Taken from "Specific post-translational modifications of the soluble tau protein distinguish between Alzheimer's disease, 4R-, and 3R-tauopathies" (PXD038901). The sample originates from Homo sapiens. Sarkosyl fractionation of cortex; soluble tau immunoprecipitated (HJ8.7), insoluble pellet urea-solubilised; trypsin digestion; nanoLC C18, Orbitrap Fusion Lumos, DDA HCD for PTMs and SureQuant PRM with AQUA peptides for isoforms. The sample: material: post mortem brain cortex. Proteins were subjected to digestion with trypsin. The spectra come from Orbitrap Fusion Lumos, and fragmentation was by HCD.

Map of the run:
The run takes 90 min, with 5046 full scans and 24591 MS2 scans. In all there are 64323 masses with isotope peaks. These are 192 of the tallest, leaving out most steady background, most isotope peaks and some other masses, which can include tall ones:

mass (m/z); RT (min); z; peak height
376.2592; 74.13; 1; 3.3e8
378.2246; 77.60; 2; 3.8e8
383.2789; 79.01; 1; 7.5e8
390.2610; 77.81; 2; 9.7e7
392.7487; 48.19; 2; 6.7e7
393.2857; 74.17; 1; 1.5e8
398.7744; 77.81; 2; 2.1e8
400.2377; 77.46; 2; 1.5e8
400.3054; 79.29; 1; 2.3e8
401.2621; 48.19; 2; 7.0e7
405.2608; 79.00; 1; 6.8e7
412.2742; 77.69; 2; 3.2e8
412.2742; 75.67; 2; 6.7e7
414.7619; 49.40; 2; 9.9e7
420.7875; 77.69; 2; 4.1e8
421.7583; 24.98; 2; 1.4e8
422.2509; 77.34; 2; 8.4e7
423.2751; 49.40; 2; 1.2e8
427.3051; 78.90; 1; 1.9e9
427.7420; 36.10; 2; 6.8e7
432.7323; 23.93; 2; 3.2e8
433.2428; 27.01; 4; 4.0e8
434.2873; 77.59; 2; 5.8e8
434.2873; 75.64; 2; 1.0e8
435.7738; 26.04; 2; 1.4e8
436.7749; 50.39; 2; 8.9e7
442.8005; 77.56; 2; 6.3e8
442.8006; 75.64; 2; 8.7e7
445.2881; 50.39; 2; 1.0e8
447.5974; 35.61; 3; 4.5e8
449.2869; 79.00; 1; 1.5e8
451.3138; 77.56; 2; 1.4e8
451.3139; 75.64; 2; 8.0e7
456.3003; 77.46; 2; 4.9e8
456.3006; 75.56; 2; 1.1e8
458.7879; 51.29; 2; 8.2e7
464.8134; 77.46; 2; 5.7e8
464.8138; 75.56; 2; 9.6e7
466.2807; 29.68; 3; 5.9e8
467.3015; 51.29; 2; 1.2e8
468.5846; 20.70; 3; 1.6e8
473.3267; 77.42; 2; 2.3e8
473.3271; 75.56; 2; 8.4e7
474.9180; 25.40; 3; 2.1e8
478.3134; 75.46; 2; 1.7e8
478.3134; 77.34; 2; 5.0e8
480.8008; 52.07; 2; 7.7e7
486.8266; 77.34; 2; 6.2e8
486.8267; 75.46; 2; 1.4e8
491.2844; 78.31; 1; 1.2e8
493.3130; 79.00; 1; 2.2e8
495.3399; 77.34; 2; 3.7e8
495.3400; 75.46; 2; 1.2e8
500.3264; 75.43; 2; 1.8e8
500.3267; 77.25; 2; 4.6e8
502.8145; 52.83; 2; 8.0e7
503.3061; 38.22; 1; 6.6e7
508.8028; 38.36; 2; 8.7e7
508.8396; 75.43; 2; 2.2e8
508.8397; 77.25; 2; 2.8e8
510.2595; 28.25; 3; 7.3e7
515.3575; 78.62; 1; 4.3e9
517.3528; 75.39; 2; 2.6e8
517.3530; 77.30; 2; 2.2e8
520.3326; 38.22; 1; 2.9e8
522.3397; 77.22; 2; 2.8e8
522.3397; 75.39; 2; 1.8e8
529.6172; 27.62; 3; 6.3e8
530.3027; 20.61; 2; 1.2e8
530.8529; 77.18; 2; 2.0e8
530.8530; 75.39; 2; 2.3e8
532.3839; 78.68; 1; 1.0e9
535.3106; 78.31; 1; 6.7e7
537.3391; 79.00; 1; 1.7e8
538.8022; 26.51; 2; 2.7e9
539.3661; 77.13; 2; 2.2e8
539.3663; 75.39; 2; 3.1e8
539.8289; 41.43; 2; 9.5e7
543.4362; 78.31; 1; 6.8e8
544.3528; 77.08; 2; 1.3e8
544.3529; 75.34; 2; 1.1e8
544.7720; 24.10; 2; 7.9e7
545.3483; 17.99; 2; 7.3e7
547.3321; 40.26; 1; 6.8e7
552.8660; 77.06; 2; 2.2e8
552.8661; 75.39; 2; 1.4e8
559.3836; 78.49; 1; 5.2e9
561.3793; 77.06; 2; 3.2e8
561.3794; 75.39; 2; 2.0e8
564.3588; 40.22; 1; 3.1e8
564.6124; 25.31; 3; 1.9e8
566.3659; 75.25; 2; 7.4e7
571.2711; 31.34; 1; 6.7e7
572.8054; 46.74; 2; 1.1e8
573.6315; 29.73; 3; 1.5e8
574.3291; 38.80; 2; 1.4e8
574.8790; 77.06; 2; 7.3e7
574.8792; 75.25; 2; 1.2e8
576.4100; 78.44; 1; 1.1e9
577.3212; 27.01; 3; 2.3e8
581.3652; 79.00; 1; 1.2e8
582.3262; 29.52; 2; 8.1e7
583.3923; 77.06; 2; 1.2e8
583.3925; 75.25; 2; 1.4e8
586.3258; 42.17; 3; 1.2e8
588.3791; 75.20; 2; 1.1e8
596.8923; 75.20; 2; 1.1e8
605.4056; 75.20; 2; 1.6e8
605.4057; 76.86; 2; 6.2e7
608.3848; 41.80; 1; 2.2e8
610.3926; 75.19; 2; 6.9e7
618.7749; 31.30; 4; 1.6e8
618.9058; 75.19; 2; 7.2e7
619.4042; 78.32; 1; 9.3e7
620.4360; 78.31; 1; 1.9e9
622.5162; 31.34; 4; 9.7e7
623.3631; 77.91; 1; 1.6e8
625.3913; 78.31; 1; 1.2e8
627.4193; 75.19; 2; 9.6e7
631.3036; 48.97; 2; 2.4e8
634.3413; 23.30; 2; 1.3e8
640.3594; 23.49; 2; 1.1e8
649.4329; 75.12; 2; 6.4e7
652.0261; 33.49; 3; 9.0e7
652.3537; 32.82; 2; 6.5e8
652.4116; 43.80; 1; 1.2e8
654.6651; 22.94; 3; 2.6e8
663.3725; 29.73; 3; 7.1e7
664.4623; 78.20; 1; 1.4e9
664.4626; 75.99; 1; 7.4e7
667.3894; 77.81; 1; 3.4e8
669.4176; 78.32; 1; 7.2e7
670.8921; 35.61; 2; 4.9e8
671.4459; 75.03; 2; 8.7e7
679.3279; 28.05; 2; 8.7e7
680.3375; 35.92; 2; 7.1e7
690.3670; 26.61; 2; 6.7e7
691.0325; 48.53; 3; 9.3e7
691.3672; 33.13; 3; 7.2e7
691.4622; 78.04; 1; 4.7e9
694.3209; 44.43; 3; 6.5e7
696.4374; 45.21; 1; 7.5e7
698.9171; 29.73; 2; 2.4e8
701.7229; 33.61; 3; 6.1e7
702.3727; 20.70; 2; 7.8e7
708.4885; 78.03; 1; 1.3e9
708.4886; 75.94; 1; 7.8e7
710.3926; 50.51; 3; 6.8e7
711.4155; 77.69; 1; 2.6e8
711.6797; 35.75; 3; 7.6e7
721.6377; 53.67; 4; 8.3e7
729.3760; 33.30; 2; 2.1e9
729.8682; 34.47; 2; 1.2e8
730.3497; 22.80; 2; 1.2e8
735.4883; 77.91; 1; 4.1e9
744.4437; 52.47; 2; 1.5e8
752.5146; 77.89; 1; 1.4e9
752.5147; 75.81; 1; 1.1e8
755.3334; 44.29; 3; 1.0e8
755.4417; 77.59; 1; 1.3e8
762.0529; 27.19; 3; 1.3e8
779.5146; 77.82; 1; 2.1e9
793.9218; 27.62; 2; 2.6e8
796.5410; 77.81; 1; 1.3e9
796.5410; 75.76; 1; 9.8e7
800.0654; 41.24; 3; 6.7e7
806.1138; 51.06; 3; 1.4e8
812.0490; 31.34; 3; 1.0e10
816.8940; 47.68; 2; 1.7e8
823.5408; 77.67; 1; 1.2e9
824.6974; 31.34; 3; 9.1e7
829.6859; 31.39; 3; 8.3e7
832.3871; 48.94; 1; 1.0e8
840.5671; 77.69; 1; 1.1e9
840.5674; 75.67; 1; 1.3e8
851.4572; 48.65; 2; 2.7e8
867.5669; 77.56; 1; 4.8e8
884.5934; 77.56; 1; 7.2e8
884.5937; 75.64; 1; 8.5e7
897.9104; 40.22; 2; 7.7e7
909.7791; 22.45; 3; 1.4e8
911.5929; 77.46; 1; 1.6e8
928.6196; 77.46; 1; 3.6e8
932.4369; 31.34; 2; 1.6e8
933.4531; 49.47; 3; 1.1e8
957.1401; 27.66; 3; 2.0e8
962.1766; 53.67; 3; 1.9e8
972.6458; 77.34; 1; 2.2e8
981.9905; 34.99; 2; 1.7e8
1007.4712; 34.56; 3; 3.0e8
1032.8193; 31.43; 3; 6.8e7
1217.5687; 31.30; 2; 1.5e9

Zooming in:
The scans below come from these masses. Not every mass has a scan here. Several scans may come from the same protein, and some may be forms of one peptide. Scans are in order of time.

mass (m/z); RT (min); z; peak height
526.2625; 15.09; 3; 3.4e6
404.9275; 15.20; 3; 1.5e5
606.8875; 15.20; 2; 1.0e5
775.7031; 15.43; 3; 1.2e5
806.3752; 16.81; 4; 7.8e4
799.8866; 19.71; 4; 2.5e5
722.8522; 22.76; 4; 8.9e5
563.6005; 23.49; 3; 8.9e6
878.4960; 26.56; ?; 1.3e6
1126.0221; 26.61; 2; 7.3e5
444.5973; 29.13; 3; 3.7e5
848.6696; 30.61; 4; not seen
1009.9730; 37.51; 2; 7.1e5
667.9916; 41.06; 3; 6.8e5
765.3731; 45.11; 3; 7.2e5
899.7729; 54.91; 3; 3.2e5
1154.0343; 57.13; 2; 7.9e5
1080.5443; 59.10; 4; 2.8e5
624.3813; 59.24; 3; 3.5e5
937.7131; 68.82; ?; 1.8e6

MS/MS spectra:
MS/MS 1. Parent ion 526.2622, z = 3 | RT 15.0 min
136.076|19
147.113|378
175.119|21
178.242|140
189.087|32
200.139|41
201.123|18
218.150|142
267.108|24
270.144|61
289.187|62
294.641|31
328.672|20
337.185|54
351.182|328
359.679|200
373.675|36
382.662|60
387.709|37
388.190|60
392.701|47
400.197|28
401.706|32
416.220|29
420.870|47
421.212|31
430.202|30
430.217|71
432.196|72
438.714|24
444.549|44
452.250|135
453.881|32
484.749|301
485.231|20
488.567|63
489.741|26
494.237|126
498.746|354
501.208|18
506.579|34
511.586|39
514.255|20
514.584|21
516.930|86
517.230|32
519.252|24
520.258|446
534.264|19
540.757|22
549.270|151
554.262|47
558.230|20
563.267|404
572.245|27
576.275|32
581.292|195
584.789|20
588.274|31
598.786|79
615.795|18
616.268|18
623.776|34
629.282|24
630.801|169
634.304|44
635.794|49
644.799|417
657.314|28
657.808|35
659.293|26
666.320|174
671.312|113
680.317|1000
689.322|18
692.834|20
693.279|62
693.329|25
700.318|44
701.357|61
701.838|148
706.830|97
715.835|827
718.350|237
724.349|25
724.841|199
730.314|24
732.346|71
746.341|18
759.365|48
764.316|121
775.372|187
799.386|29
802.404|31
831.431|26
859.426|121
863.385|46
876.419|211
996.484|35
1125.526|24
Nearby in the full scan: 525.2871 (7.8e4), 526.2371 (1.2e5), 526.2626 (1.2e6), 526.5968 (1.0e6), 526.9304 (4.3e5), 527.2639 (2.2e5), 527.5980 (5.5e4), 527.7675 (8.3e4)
Candidates: {"[Acetyl]-M[Oxidation]EVGITIQHAYEK": "55%", "anything else": "45%"}
Fragment matches: [(136.076, "imm(Y)"), (147.113, "y1"), (388.190, "y6++"), (421.212, "y3-H2O"), (501.208, "int HAYE"), (520.258, "p-H2O+++"), (534.264, "b9++"), (588.274, "b5"), (671.312, "b6-H2O"), (689.322, "b6"), (706.830, "b12-H2O++"), (715.835, "b12++"), (775.372, "y6"), (802.404, "b7")]

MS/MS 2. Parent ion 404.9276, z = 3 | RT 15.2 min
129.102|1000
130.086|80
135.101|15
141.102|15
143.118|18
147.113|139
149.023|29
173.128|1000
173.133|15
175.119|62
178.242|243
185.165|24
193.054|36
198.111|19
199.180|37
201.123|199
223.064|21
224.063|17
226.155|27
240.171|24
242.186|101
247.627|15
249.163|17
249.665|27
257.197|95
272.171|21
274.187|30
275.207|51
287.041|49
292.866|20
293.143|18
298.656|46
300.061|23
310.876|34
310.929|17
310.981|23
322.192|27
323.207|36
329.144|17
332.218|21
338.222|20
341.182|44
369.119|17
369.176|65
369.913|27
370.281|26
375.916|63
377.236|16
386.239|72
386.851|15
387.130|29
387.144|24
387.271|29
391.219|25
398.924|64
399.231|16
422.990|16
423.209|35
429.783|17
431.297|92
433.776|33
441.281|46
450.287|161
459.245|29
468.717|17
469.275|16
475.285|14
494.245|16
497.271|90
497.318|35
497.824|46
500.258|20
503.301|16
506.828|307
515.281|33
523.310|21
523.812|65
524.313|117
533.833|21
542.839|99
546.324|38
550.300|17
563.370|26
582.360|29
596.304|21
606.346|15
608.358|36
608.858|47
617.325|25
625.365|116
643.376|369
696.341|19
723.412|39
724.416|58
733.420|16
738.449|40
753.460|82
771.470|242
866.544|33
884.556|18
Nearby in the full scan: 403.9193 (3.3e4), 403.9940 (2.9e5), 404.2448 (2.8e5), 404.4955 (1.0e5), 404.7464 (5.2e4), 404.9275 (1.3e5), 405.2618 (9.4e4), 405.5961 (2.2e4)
Candidates: {"SLLKKPDGVKK": "99%"}
Fragment matches: [(129.102, "y1-H2O"), (130.086, "y1-NH3"), (147.113, "y1"), (173.128, "a2"), (201.123, "b2"), (226.155, "int KP"), (242.186, "int LK"), (257.197, "y2-H2O"), (275.207, "y2"), (322.192, "y6++"), (338.222, "y9+++"), (341.182, "int KPD"), (369.176, "int PDGV"), (370.281, "int LKK"), (375.916, "y10+++"), (377.236, "y7-H2O++"), (386.239, "y7++"), (398.924, "p-H2O+++"), (431.297, "y4"), (441.281, "y8-H2O++"), (450.287, "y8++"), (469.275, "int KKPD"), (497.271, "int PDGVK"), (497.824, "y9-H2O++"), (506.828, "y9++"), (533.833, "b10++"), (546.324, "y5"), (563.370, "y10++"), (625.365, "y6-H2O"), (643.376, "y6"), (753.460, "y7-H2O"), (771.470, "y7")]

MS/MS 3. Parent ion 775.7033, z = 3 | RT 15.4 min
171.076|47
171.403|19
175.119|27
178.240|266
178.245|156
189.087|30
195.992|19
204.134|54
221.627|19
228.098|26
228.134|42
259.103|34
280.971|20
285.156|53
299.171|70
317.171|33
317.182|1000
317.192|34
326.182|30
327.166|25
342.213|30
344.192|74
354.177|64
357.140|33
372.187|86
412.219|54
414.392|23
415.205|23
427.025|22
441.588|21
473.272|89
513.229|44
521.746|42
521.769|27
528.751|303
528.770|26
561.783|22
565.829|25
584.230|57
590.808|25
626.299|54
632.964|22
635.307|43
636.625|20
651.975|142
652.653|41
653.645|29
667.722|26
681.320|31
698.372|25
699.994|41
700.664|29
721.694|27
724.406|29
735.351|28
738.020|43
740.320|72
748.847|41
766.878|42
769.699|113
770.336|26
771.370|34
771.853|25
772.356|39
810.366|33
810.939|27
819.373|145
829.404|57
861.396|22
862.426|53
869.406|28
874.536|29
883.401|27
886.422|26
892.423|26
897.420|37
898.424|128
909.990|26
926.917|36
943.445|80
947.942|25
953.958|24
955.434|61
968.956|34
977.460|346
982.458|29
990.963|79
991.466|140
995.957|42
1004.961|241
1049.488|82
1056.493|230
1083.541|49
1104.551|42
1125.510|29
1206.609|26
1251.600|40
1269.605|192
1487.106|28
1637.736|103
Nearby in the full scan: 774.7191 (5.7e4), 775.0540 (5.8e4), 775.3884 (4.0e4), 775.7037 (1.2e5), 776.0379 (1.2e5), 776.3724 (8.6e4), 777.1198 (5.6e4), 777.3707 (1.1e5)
Candidates: {"GGLGSP[Oxidation]GP[Oxidation]KGDKGEP[Oxidation]GGP[Oxidation]GADGVP[Oxidation]GK": "75%", "anything else": "25%"}
Fragment matches: [(171.076, "int P[Oxidation]G"), (204.134, "y2"), (228.098, "int P[Oxidation]GG"), (228.134, "b3"), (285.156, "b4"), (299.171, "y3-H2O"), (317.182, "y3"), (327.166, "int GVP[Oxidation]G"), (344.192, "a5"), (354.177, "b5-H2O"), (357.140, "int GEP[Oxidation]G"), (372.187, "b5"), (412.219, "int P[Oxidation]GP[Oxidation]K"), (415.205, "y9++"), (473.272, "y5"), (513.229, "int P[Oxidation]GADGV"), (528.751, "y12++"), (561.783, "b13-H2O++"), (626.299, "b14-H2O++"), (635.307, "b14++"), (699.994, "y23+++"), (748.847, "b17++"), (769.699, "p-H2O+++"), (771.853, "y17++"), (772.356, "y17++ M+1"), (829.404, "y9"), (869.406, "b20++"), (886.422, "y10"), (892.423, "y19++"), (926.917, "b21++"), (943.445, "y11"), (977.460, "y21++"), (995.957, "b23-H2O++"), (1004.961, "b23++"), (1049.488, "y23++"), (1056.493, "y12"), (1083.541, "b12"), (1251.600, "b14-H2O"), (1269.605, "b14")]

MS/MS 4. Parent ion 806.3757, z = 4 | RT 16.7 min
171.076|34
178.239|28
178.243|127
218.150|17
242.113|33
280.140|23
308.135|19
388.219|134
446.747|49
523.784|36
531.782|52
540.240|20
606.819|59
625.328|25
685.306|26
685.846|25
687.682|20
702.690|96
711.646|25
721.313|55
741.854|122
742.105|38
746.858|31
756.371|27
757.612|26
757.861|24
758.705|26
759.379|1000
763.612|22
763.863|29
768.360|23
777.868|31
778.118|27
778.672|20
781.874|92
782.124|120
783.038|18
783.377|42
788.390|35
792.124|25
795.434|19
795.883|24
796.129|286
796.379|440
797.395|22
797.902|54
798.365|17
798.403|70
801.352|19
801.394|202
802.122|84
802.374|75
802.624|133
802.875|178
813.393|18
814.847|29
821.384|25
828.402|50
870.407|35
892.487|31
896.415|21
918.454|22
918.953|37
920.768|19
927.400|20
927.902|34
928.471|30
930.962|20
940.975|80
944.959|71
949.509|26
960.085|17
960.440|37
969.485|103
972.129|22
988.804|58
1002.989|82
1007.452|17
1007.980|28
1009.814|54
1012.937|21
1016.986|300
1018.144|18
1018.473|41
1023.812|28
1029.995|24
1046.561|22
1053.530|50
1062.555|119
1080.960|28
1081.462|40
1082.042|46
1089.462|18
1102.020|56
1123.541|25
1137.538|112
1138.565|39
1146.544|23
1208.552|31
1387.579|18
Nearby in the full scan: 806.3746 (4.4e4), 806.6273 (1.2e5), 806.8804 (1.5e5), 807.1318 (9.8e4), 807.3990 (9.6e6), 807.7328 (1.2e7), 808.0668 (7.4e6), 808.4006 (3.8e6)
Candidates: {"DGSP[Oxidation]GGKGDRGENGSP[Oxidation]GAPGAP[Oxidation]GHP[Oxidation]GPPGPVGP[Oxidation]AGK": "20%", "DGSP[Oxidation]GGKGDRGENGSP[Oxidation]GAPGAP[Oxidation]GHP[Oxidation]GPP[Oxidation]GPVGPAGK": "10%", "anything else": "70%"}
Positional isomers that this scan does not fully resolve.
Fragment matches for the first candidate: [(388.219, "y4"), (446.747, "y10++"), (531.782, "y12++"), (795.434, "y9"), (797.902, "y18++"), (798.403, "y18++ M+1"), (802.122, "p-NH3++++"), (802.374, "p-NH3++++ M+1"), (802.624, "p-NH3++++ M+2"), (802.875, "p-NH3++++ M+3"), (814.847, "b18++"), (892.487, "y10"), (918.454, "y21++"), (918.953, "y21++ M+1"), (927.400, "b21++"), (927.902, "b21++ M+1"), (949.509, "y11"), (1062.555, "y12"), (1080.960, "b24++"), (1081.462, "b24++ M+1"), (1387.579, "b15")]

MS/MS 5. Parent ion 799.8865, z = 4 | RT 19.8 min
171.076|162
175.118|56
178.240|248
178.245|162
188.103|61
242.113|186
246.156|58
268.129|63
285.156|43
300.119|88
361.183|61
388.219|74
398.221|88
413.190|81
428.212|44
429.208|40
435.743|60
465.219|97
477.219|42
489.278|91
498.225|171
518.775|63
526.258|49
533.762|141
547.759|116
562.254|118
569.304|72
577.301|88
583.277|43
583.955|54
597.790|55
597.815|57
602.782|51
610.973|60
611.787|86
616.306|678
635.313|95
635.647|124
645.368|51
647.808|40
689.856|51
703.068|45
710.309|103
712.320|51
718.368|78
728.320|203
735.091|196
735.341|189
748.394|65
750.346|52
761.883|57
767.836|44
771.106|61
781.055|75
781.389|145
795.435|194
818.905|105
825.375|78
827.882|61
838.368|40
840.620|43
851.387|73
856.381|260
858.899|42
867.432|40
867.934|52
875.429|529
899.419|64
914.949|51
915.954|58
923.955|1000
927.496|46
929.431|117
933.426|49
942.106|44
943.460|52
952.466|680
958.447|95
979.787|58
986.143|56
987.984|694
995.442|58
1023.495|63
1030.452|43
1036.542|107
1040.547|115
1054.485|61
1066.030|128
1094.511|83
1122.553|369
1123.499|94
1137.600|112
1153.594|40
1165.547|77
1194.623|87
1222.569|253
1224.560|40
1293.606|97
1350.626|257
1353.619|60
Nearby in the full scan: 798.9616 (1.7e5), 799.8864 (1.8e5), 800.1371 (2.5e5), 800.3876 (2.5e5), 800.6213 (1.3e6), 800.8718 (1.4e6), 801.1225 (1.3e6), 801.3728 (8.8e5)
Candidates: {"GAP[Oxidation]GEKGEGGPP[Oxidation]GVAGPP[Oxidation]GGSGP[Oxidation]AGPP[Oxidation]GPQGVKGER": "65%", "anything else": "35%"}
Fragment matches: [(171.076, "int P[Oxidation]G"), (175.118, "y1"), (242.113, "b3"), (268.129, "int GPP[Oxidation]"), (285.156, "int QGV"), (300.119, "int P[Oxidation]GE"), (361.183, "y3"), (428.212, "int P[Oxidation]GEK"), (435.743, "y8++"), (477.219, "b11++"), (489.278, "y4"), (562.254, "b13++"), (569.304, "y11++"), (583.955, "y19+++"), (597.815, "y12++"), (602.782, "b14-H2O++"), (611.787, "b14++"), (616.306, "y20+++"), (635.313, "y21+++"), (635.647, "y21+++ M+1"), (645.368, "y6"), (689.856, "y14++"), (718.368, "y15++"), (761.883, "y16++"), (781.055, "y26+++"), (781.389, "y17-H2O++"), (818.905, "y18++"), (838.368, "b10-H2O"), (856.381, "b10"), (875.429, "y19++"), (914.949, "y20-H2O++"), (923.955, "y20++"), (927.496, "y9"), (943.460, "y21-H2O++"), (952.466, "y21++"), (987.984, "y22++"), (1023.495, "y34+++"), (1040.547, "y10"), (1066.030, "y24++"), (1122.553, "y25++"), (1123.499, "b13"), (1137.600, "y11"), (1194.623, "y12"), (1222.569, "b14"), (1293.606, "b15"), (1350.626, "b16")]

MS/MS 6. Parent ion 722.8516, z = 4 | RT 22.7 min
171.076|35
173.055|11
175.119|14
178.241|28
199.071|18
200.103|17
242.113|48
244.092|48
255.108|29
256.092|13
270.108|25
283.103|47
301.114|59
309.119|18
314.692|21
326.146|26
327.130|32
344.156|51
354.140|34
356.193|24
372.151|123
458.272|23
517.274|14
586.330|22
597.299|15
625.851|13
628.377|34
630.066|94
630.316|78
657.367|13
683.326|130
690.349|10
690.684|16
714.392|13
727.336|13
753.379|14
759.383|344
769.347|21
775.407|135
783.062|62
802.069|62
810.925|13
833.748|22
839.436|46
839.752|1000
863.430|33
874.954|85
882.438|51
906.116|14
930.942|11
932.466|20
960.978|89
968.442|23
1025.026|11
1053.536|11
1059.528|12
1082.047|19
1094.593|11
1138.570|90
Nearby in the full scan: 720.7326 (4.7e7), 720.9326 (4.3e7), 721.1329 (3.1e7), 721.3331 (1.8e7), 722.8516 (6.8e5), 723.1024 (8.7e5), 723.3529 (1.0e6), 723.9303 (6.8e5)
Candidates: {"GDAGAP[Oxidation]GAP[Oxidation]GGKGDAGAP[Oxidation]GERGPP[Oxidation]GLAGAP[Oxidation]GLR": "70%", "anything else": "30%"}
Fragment matches: [(171.076, "int P[Oxidation]G"), (173.055, "b2"), (175.119, "y1"), (200.103, "int AGA"), (242.113, "int GAP[Oxidation]"), (244.092, "b3"), (283.103, "b4-H2O"), (301.114, "b4"), (344.156, "a5"), (354.140, "b5-H2O"), (356.193, "int P[Oxidation]GGK"), (372.151, "b5"), (458.272, "y4"), (517.274, "y16+++"), (586.330, "y6"), (625.851, "y13++"), (657.367, "y7"), (759.383, "y25+++"), (775.407, "y16++"), (783.062, "y26+++"), (802.069, "y27+++"), (810.925, "y17++"), (839.436, "y18++"), (839.752, "y28+++"), (863.430, "y29+++"), (874.954, "y19++"), (882.438, "y30+++"), (906.116, "y31+++"), (932.466, "y20++"), (960.978, "y21++"), (968.442, "b12"), (1025.026, "y22++"), (1053.536, "y23++"), (1082.047, "y24++"), (1094.593, "y12"), (1138.570, "y25++")]

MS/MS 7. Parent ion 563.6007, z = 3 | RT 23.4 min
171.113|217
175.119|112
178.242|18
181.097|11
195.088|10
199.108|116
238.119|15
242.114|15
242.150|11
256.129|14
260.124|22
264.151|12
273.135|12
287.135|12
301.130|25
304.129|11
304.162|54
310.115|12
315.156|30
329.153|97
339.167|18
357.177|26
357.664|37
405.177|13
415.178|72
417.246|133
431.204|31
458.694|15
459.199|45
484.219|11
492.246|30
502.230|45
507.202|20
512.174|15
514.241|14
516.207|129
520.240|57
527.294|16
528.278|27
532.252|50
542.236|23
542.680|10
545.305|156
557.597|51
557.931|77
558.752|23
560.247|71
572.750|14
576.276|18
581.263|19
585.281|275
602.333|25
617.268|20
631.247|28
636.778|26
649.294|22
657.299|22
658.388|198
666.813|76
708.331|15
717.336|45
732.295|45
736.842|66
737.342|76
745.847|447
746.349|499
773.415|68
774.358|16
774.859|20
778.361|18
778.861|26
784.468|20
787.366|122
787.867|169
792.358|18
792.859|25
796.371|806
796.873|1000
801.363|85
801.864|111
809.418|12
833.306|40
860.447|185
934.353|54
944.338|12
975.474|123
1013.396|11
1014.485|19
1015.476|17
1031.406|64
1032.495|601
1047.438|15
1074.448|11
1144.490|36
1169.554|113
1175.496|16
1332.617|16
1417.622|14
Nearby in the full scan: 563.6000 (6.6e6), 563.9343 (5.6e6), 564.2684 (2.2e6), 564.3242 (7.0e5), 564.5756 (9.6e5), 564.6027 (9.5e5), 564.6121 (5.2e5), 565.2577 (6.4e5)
Candidates: no reliable match

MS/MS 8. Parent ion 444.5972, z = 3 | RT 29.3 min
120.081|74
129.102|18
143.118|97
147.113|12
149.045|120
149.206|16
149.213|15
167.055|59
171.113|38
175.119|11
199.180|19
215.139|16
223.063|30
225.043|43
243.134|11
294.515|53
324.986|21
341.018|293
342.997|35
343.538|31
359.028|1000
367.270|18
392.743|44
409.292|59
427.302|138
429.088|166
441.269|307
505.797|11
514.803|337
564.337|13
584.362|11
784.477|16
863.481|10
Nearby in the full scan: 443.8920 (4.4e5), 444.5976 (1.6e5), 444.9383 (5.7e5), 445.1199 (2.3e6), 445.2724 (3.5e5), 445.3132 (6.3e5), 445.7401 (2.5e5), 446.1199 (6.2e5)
Candidates: {"LLELTGTIDKTK": "60%", "anything else": "40%"}
Fragment matches: [(129.102, "y1-H2O"), (147.113, "y1"), (199.180, "a2"), (863.481, "y8")]

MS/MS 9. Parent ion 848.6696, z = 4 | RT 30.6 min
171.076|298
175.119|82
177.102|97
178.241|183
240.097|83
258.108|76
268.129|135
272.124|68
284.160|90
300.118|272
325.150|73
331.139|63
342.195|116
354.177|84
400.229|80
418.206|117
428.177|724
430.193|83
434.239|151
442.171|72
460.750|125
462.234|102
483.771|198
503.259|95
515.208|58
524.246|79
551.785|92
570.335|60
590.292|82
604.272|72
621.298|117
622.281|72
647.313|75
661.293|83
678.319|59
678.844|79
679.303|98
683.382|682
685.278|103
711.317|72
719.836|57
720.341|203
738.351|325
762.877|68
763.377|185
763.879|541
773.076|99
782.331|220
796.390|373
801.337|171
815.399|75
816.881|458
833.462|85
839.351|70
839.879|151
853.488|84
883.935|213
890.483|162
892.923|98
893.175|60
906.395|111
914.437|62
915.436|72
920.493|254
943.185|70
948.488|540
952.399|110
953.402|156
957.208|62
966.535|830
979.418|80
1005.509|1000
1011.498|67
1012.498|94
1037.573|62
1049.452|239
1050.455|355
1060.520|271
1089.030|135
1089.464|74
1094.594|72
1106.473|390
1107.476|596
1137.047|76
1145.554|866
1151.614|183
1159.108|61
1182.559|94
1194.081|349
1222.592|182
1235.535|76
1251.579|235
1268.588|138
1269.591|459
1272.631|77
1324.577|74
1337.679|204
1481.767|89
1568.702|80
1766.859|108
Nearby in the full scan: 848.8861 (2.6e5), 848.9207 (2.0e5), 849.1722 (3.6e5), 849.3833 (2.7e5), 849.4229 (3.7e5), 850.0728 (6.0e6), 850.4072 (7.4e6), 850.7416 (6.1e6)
Candidates: {"DGPRGPTGPIGPP[Oxidation]GP[Oxidation]AGQP[Oxidation]GDKGEGGAP[Oxidation]GLP[Oxidation]GIAGPR": "40%", "anything else": "60%"}
Fragment matches: [(171.076, "int P[Oxidation]G"), (175.119, "y1"), (268.129, "int GPP[Oxidation]"), (284.160, "int P[Oxidation]GL"), (325.150, "int GPP[Oxidation]G"), (342.195, "y7++"), (400.229, "y4"), (418.206, "b9++"), (430.193, "int DKGE"), (483.771, "y10++"), (503.259, "b11++"), (551.785, "b12++"), (570.335, "y6"), (683.382, "y7"), (720.341, "b8-H2O"), (738.351, "b8"), (796.390, "y26+++"), (815.399, "y27+++"), (853.488, "y9"), (920.493, "a10"), (948.488, "b10"), (966.535, "y10"), (1005.509, "b11"), (1037.573, "y11"), (1060.520, "y23++"), (1089.030, "y24++"), (1094.594, "y12"), (1137.047, "y25-NH3++"), (1145.554, "y25++"), (1151.614, "y13"), (1194.081, "y26++"), (1222.592, "y27++"), (1272.631, "b14"), (1337.679, "y15")]

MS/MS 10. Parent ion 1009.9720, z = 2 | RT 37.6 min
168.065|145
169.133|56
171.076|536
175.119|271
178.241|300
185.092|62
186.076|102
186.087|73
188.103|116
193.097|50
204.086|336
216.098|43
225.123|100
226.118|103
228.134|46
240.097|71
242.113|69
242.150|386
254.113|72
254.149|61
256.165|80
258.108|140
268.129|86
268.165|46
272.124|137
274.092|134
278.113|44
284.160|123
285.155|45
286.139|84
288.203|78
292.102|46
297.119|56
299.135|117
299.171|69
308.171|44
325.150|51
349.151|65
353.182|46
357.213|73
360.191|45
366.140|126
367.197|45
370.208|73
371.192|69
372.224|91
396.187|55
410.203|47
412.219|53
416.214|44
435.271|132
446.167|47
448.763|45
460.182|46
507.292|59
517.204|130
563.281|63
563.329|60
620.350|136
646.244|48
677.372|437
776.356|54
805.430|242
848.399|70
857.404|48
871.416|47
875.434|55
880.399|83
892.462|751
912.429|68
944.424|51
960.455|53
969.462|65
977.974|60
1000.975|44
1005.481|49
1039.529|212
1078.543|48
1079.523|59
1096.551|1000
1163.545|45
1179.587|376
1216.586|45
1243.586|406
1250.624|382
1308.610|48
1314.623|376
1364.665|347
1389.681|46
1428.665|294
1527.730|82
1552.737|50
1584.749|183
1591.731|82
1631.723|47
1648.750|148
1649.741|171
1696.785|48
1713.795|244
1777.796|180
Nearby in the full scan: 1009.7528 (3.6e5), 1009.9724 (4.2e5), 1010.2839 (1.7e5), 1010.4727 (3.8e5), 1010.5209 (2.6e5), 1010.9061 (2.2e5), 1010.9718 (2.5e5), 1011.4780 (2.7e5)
Candidates: {"LQQ[Deamidated]GYNAM[Oxidation]GFSQGGQFLR": "98%"}
Fragment matches: [(175.119, "y1"), (186.087, "int NA"), (188.103, "int SQ-CO"), (216.098, "int SQ"), (225.123, "b2-NH3"), (242.150, "b2"), (258.108, "int QQ[Deamidated]"), (278.113, "int YN"), (288.203, "y2"), (349.151, "int YNA"), (353.182, "b3-H2O"), (371.192, "b3"), (410.203, "b4-H2O"), (435.271, "y3"), (563.329, "y4"), (620.350, "y5"), (677.372, "y6"), (776.356, "b7"), (805.430, "y7"), (875.434, "y8-NH3"), (880.399, "y16-H2O++"), (892.462, "y8"), (944.424, "y17-H2O++"), (977.974, "p-CH4SO++"), (1000.975, "p-H2O++"), (1039.529, "y9"), (1078.543, "y10-H2O"), (1079.523, "y10-NH3"), (1096.551, "y10"), (1179.587, "y11-CH4SO"), (1243.586, "y11"), (1250.624, "y12-CH4SO"), (1314.623, "y12"), (1364.665, "y13-CH4SO"), (1428.665, "y13"), (1527.730, "y14-CH4SO"), (1584.749, "y15-CH4SO"), (1591.731, "y14"), (1631.723, "y15-NH3"), (1648.750, "y15"), (1649.741, "y15 M+1"), (1713.795, "y16-CH4SO"), (1777.796, "y16")]

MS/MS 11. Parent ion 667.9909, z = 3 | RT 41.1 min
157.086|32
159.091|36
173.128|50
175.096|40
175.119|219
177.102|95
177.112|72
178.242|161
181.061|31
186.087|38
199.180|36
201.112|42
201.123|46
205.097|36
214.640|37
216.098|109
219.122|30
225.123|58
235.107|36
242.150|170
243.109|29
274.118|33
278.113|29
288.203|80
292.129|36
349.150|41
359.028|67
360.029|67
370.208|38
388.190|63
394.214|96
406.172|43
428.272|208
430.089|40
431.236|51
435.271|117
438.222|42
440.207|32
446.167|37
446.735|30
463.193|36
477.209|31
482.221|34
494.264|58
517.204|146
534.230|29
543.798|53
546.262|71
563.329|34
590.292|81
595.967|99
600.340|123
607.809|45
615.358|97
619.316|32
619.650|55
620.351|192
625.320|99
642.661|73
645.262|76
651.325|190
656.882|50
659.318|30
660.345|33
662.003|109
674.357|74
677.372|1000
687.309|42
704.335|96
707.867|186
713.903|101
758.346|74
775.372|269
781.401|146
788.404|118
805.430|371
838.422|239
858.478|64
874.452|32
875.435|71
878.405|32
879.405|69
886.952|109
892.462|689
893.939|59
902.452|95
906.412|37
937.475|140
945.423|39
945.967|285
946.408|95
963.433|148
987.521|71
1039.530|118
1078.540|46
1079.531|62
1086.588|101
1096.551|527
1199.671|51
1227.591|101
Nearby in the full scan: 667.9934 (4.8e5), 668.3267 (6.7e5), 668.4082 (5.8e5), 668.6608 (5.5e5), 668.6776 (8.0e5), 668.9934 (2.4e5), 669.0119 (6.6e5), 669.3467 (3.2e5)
Compared with scan 10, the neutral mass is about 16.98 Da lighter. Recurring here: that scan's y3, y4, y5, y6, y7, y8, y9 and y10.
Candidates: {"LQQGYNAMGFSQGGQFLR": "99%"}
Fragment matches: [(175.119, "y1"), (177.102, "int GF-CO"), (186.087, "int QG"), (205.097, "int GF"), (216.098, "int SQ"), (225.123, "b2-NH3"), (235.107, "int FS"), (242.150, "b2"), (243.109, "int QGG"), (274.118, "int GFS-H2O"), (278.113, "int YN"), (288.203, "y2"), (292.129, "int GFS"), (349.150, "int QGY"), (370.208, "b3"), (406.172, "int GYNA"), (435.271, "y3"), (438.222, "y8-NH3++"), (446.735, "y8++"), (463.193, "int QGYN"), (477.209, "int QQGY"), (563.329, "y4"), (590.292, "b5"), (620.351, "y5"), (660.345, "y6-NH3"), (677.372, "y6"), (687.309, "b6-NH3"), (704.335, "b6"), (758.346, "b7-NH3"), (775.372, "b7"), (788.404, "y7-NH3"), (805.430, "y7"), (874.452, "y8-H2O"), (875.435, "y8-NH3"), (892.462, "y8"), (906.412, "b8"), (945.423, "b9-H2O"), (946.408, "b9-NH3"), (963.433, "b9"), (1039.530, "y9"), (1078.540, "y10-H2O"), (1079.531, "y10-NH3"), (1096.551, "y10"), (1227.591, "y11")]

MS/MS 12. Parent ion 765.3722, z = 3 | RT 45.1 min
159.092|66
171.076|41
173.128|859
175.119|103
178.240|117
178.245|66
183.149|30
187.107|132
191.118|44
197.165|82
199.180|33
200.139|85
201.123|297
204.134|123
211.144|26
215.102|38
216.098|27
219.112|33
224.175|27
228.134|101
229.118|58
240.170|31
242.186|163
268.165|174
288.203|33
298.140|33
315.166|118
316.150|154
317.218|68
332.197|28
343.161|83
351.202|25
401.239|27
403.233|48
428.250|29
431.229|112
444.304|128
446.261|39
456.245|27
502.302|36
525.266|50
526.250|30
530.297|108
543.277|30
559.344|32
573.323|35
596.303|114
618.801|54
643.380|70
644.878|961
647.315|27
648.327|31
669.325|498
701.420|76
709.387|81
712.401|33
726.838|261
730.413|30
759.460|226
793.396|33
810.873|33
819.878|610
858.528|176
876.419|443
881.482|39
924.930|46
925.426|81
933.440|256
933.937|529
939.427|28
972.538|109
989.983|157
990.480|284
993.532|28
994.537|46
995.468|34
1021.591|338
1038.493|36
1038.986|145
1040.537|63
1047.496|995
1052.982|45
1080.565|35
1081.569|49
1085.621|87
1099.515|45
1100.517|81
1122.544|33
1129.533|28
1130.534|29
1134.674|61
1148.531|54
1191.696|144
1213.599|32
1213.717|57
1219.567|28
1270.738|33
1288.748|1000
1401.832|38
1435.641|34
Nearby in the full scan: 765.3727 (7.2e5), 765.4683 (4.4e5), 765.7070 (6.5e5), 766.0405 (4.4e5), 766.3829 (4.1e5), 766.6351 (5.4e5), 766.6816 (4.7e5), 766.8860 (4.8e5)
Candidates: {"TVNLN[Deamidated]LWDTAGQEEYDRLR": "85%", "TVN[Deamidated]LNLWDTAGQEEYDRLR": "10%"}
Positional isomers that this scan does not fully resolve.
Fragment matches for the first candidate: [(159.092, "imm(W)"), (173.128, "a2"), (175.119, "y1"), (200.139, "int NL-CO"), (201.123, "b2"), (228.134, "int NL"), (229.118, "int LN[Deamidated]"), (288.203, "y2"), (298.140, "b3-NH3"), (315.166, "b3"), (343.161, "int NLN[Deamidated]"), (428.250, "b4"), (444.304, "y3"), (456.245, "int NLN[Deamidated]L"), (525.266, "b5-H2O"), (526.250, "b5-NH3"), (543.277, "b5"), (618.801, "y10++"), (669.325, "y11++"), (726.838, "y12++"), (810.873, "y13-H2O++"), (819.878, "y13++"), (876.419, "y14++"), (924.930, "y15-H2O++"), (925.426, "y15-NH3++"), (933.937, "y15++"), (990.480, "y16++"), (1038.493, "y17-H2O++"), (1038.986, "y17-NH3++"), (1047.496, "y17++"), (1148.531, "y9-NH3"), (1219.567, "y10-NH3"), (1435.641, "y12-NH3")]

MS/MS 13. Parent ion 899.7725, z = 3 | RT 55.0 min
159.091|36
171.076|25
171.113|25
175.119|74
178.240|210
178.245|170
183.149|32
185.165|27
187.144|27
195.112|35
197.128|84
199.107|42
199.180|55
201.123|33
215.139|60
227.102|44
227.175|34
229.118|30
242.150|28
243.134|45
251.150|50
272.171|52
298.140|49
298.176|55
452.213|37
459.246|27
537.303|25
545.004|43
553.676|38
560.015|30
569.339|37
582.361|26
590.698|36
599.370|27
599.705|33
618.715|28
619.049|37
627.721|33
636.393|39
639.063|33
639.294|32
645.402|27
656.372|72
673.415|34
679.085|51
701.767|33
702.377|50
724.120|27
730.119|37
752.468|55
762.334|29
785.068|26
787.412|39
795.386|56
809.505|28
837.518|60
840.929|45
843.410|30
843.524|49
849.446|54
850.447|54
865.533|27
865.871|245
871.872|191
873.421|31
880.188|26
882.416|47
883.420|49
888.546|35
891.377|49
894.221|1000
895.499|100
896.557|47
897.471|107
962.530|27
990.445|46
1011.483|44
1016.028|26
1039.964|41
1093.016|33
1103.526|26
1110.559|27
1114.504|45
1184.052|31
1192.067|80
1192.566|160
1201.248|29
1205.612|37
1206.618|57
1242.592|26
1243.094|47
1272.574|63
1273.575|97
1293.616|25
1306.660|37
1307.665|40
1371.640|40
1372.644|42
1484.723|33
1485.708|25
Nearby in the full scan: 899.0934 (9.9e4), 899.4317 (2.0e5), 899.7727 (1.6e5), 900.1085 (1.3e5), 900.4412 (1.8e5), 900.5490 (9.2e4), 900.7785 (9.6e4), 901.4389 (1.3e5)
Candidates: unassigned

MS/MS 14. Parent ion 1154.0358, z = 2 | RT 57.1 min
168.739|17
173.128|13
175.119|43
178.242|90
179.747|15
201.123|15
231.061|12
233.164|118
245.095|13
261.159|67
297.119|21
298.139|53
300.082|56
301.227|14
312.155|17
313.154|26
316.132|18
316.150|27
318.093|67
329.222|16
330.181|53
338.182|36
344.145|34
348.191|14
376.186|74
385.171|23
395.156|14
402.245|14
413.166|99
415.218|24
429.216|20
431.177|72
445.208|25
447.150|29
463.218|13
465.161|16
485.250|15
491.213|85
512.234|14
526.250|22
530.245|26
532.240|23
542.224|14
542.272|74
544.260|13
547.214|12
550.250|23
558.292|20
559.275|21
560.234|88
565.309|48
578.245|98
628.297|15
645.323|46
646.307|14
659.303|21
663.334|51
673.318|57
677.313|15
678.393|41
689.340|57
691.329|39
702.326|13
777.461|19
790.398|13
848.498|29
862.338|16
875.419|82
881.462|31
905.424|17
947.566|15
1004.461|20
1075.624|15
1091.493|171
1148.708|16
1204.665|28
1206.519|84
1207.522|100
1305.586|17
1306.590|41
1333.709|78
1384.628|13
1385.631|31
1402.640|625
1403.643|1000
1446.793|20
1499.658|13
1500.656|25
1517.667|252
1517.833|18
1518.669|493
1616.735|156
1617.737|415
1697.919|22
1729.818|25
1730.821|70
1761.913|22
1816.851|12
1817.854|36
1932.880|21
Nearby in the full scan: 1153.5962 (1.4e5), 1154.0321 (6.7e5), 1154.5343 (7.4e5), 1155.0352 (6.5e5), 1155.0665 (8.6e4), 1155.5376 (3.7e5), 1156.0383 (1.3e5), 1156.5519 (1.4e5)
Candidates: {"FLN[Deamidated]DSIVDPVDSEWFGFYR": "99%"}
Fragment matches: [(175.119, "y1"), (233.164, "a2"), (261.159, "b2"), (298.139, "int DSI-H2O"), (300.082, "int N[Deamidated]DS-H2O"), (312.155, "int VDP"), (316.150, "int DSI"), (318.093, "int N[Deamidated]DS"), (338.182, "y2"), (344.145, "int LN[Deamidated]D"), (348.191, "a3"), (376.186, "b3"), (415.218, "int DSIV"), (431.177, "int LN[Deamidated]DS"), (463.218, "a4"), (485.250, "y3"), (491.213, "b4"), (542.272, "y4"), (550.250, "a5"), (560.234, "b5-H2O"), (578.245, "b5"), (663.334, "a6"), (673.318, "b6-H2O"), (689.340, "y5"), (691.329, "b6"), (790.398, "b7"), (875.419, "y6"), (905.424, "b8"), (1004.461, "y7"), (1091.493, "y8"), (1206.519, "y9"), (1207.522, "y9 M+1"), (1305.586, "y10"), (1384.628, "y11-H2O"), (1402.640, "y11"), (1403.643, "y11 M+1"), (1499.658, "y12-H2O"), (1517.667, "y12"), (1616.735, "y13"), (1729.818, "y14"), (1816.851, "y15")]

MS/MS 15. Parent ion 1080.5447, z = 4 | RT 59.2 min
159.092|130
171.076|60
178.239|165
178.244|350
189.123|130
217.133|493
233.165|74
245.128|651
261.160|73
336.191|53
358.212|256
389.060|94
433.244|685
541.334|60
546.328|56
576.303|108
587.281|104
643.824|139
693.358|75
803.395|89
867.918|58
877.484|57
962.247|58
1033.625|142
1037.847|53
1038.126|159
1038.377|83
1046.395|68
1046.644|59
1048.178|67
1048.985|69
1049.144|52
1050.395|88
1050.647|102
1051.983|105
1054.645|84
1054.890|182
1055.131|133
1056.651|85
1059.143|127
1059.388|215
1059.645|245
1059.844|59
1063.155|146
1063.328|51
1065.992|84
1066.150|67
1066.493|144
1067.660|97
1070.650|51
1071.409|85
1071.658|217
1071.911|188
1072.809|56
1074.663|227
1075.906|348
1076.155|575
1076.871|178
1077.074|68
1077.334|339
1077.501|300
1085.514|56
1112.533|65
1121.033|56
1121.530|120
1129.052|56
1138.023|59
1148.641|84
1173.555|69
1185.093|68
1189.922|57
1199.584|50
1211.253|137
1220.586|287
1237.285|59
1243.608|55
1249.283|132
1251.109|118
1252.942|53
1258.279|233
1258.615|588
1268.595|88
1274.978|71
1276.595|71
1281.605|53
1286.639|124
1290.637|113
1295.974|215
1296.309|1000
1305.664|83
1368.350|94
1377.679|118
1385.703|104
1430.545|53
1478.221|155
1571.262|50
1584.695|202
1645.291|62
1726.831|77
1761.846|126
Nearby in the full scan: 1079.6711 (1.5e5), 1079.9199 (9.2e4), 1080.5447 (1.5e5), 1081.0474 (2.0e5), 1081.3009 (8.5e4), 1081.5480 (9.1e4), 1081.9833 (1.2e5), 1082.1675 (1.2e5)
Candidates: {"LGLKEM[Oxidation]DNAGQLVFLATEGDHLQLSEEWFYAHIIPFLG with an M+1 precursor": "90%"}
Fragment matches: [(159.092, "imm(W)"), (189.123, "y2"), (336.191, "y3"), (358.212, "int IPF"), (433.244, "y4"), (541.334, "b5"), (546.328, "y5"), (587.281, "b11++"), (643.824, "b12++"), (693.358, "b13++"), (803.395, "b7"), (1173.555, "b11"), (1185.093, "b22++"), (1220.586, "b32+++"), (1251.109, "y21++"), (1258.279, "b33+++"), (1258.615, "b33+++ M+1"), (1286.639, "b12"), (1295.974, "b34+++"), (1296.309, "b34+++ M+1"), (1305.664, "b24++"), (1385.703, "b13"), (1478.221, "b27++"), (1571.262, "b28++"), (1761.846, "b31++")]

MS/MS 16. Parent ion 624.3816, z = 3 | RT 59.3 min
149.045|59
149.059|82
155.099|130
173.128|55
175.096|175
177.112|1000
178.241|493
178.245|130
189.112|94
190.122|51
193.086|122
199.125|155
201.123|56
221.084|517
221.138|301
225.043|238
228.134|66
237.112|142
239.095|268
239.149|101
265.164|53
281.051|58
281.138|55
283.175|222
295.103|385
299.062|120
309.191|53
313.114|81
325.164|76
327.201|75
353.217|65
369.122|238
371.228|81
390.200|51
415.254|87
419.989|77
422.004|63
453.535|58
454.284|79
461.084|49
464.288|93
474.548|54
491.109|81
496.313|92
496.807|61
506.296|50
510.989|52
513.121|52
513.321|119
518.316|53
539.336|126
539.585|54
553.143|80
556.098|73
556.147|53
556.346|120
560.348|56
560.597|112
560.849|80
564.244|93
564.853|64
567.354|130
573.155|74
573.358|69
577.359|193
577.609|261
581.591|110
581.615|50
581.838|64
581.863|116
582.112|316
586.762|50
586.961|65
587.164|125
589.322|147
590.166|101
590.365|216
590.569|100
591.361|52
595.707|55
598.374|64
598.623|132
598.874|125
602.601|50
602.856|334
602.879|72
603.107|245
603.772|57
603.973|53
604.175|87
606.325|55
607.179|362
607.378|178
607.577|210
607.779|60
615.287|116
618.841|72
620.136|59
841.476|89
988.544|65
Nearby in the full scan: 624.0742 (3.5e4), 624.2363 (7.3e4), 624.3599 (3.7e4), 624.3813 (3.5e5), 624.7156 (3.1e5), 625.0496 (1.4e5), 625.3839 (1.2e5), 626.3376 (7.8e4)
Candidates: not identified

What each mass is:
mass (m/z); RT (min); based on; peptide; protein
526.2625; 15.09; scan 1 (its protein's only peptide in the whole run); [Acetyl]-M[Oxidation]EVGITIQHAYEK (uncertain); DTX4, if the peptide is right (rests on one peptide)
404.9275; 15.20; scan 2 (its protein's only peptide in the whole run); SLLKKPDGVKK; CAMK2D (or a close relative) (rests on one peptide)
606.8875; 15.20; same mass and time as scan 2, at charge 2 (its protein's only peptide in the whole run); SLLKKPDGVKK; CAMK2D (or a close relative) (rests on one peptide)
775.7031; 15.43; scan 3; GGLGSP[Oxidation]GP[Oxidation]KGDKGEP[Oxidation]GGP[Oxidation]GADGVP[Oxidation]GK (uncertain); COL3A1, if the peptide is right
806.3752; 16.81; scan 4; DGSP[Oxidation]GGKGDRGENGSP[Oxidation]GAPGAP[Oxidation]GHP[Oxidation]GPPGPVGP[Oxidation]AGK (only a guess); COL3A1, if the peptide is right
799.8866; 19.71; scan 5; GAP[Oxidation]GEKGEGGPP[Oxidation]GVAGPP[Oxidation]GGSGP[Oxidation]AGPP[Oxidation]GPQGVKGER (uncertain); COL3A1, if the peptide is right
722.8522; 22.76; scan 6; GDAGAP[Oxidation]GAP[Oxidation]GGKGDAGAP[Oxidation]GERGPP[Oxidation]GLAGAP[Oxidation]GLR (uncertain); COL3A1, if the peptide is right
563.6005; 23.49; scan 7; no label; -
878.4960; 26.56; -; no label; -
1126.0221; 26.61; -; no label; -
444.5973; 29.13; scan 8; LLELTGTIDKTK (uncertain); GUF1, if the peptide is right
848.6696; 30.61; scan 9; DGPRGPTGPIGPP[Oxidation]GP[Oxidation]AGQP[Oxidation]GDKGEGGAP[Oxidation]GLP[Oxidation]GIAGPR (only a guess); COL3A1, if the peptide is right
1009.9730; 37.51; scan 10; LQQ[Deamidated]GYNAM[Oxidation]GFSQGGQFLR; PPT1
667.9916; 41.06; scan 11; LQQGYNAMGFSQGGQFLR; PPT1
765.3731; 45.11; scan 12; TVNLN[Deamidated]LWDTAGQEEYDRLR (site uncertain); RHOG
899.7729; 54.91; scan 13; no label; -
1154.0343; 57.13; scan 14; FLN[Deamidated]DSIVDPVDSEWFGFYR; PPT1
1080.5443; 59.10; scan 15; LGLKEM[Oxidation]DNAGQLVFLATEGDHLQLSEEWFYAHIIPFLG with an M+1 precursor; PPT1
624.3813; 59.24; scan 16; no label; -
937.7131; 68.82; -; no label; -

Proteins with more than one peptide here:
- Scans 10, 11, 14 and 15: 3 peptides of Palmitoyl-protein thioesterase 1 (PPT1, P50897). These scans cover residues 105-122, 230-248 and 269-306 of its 306 residues.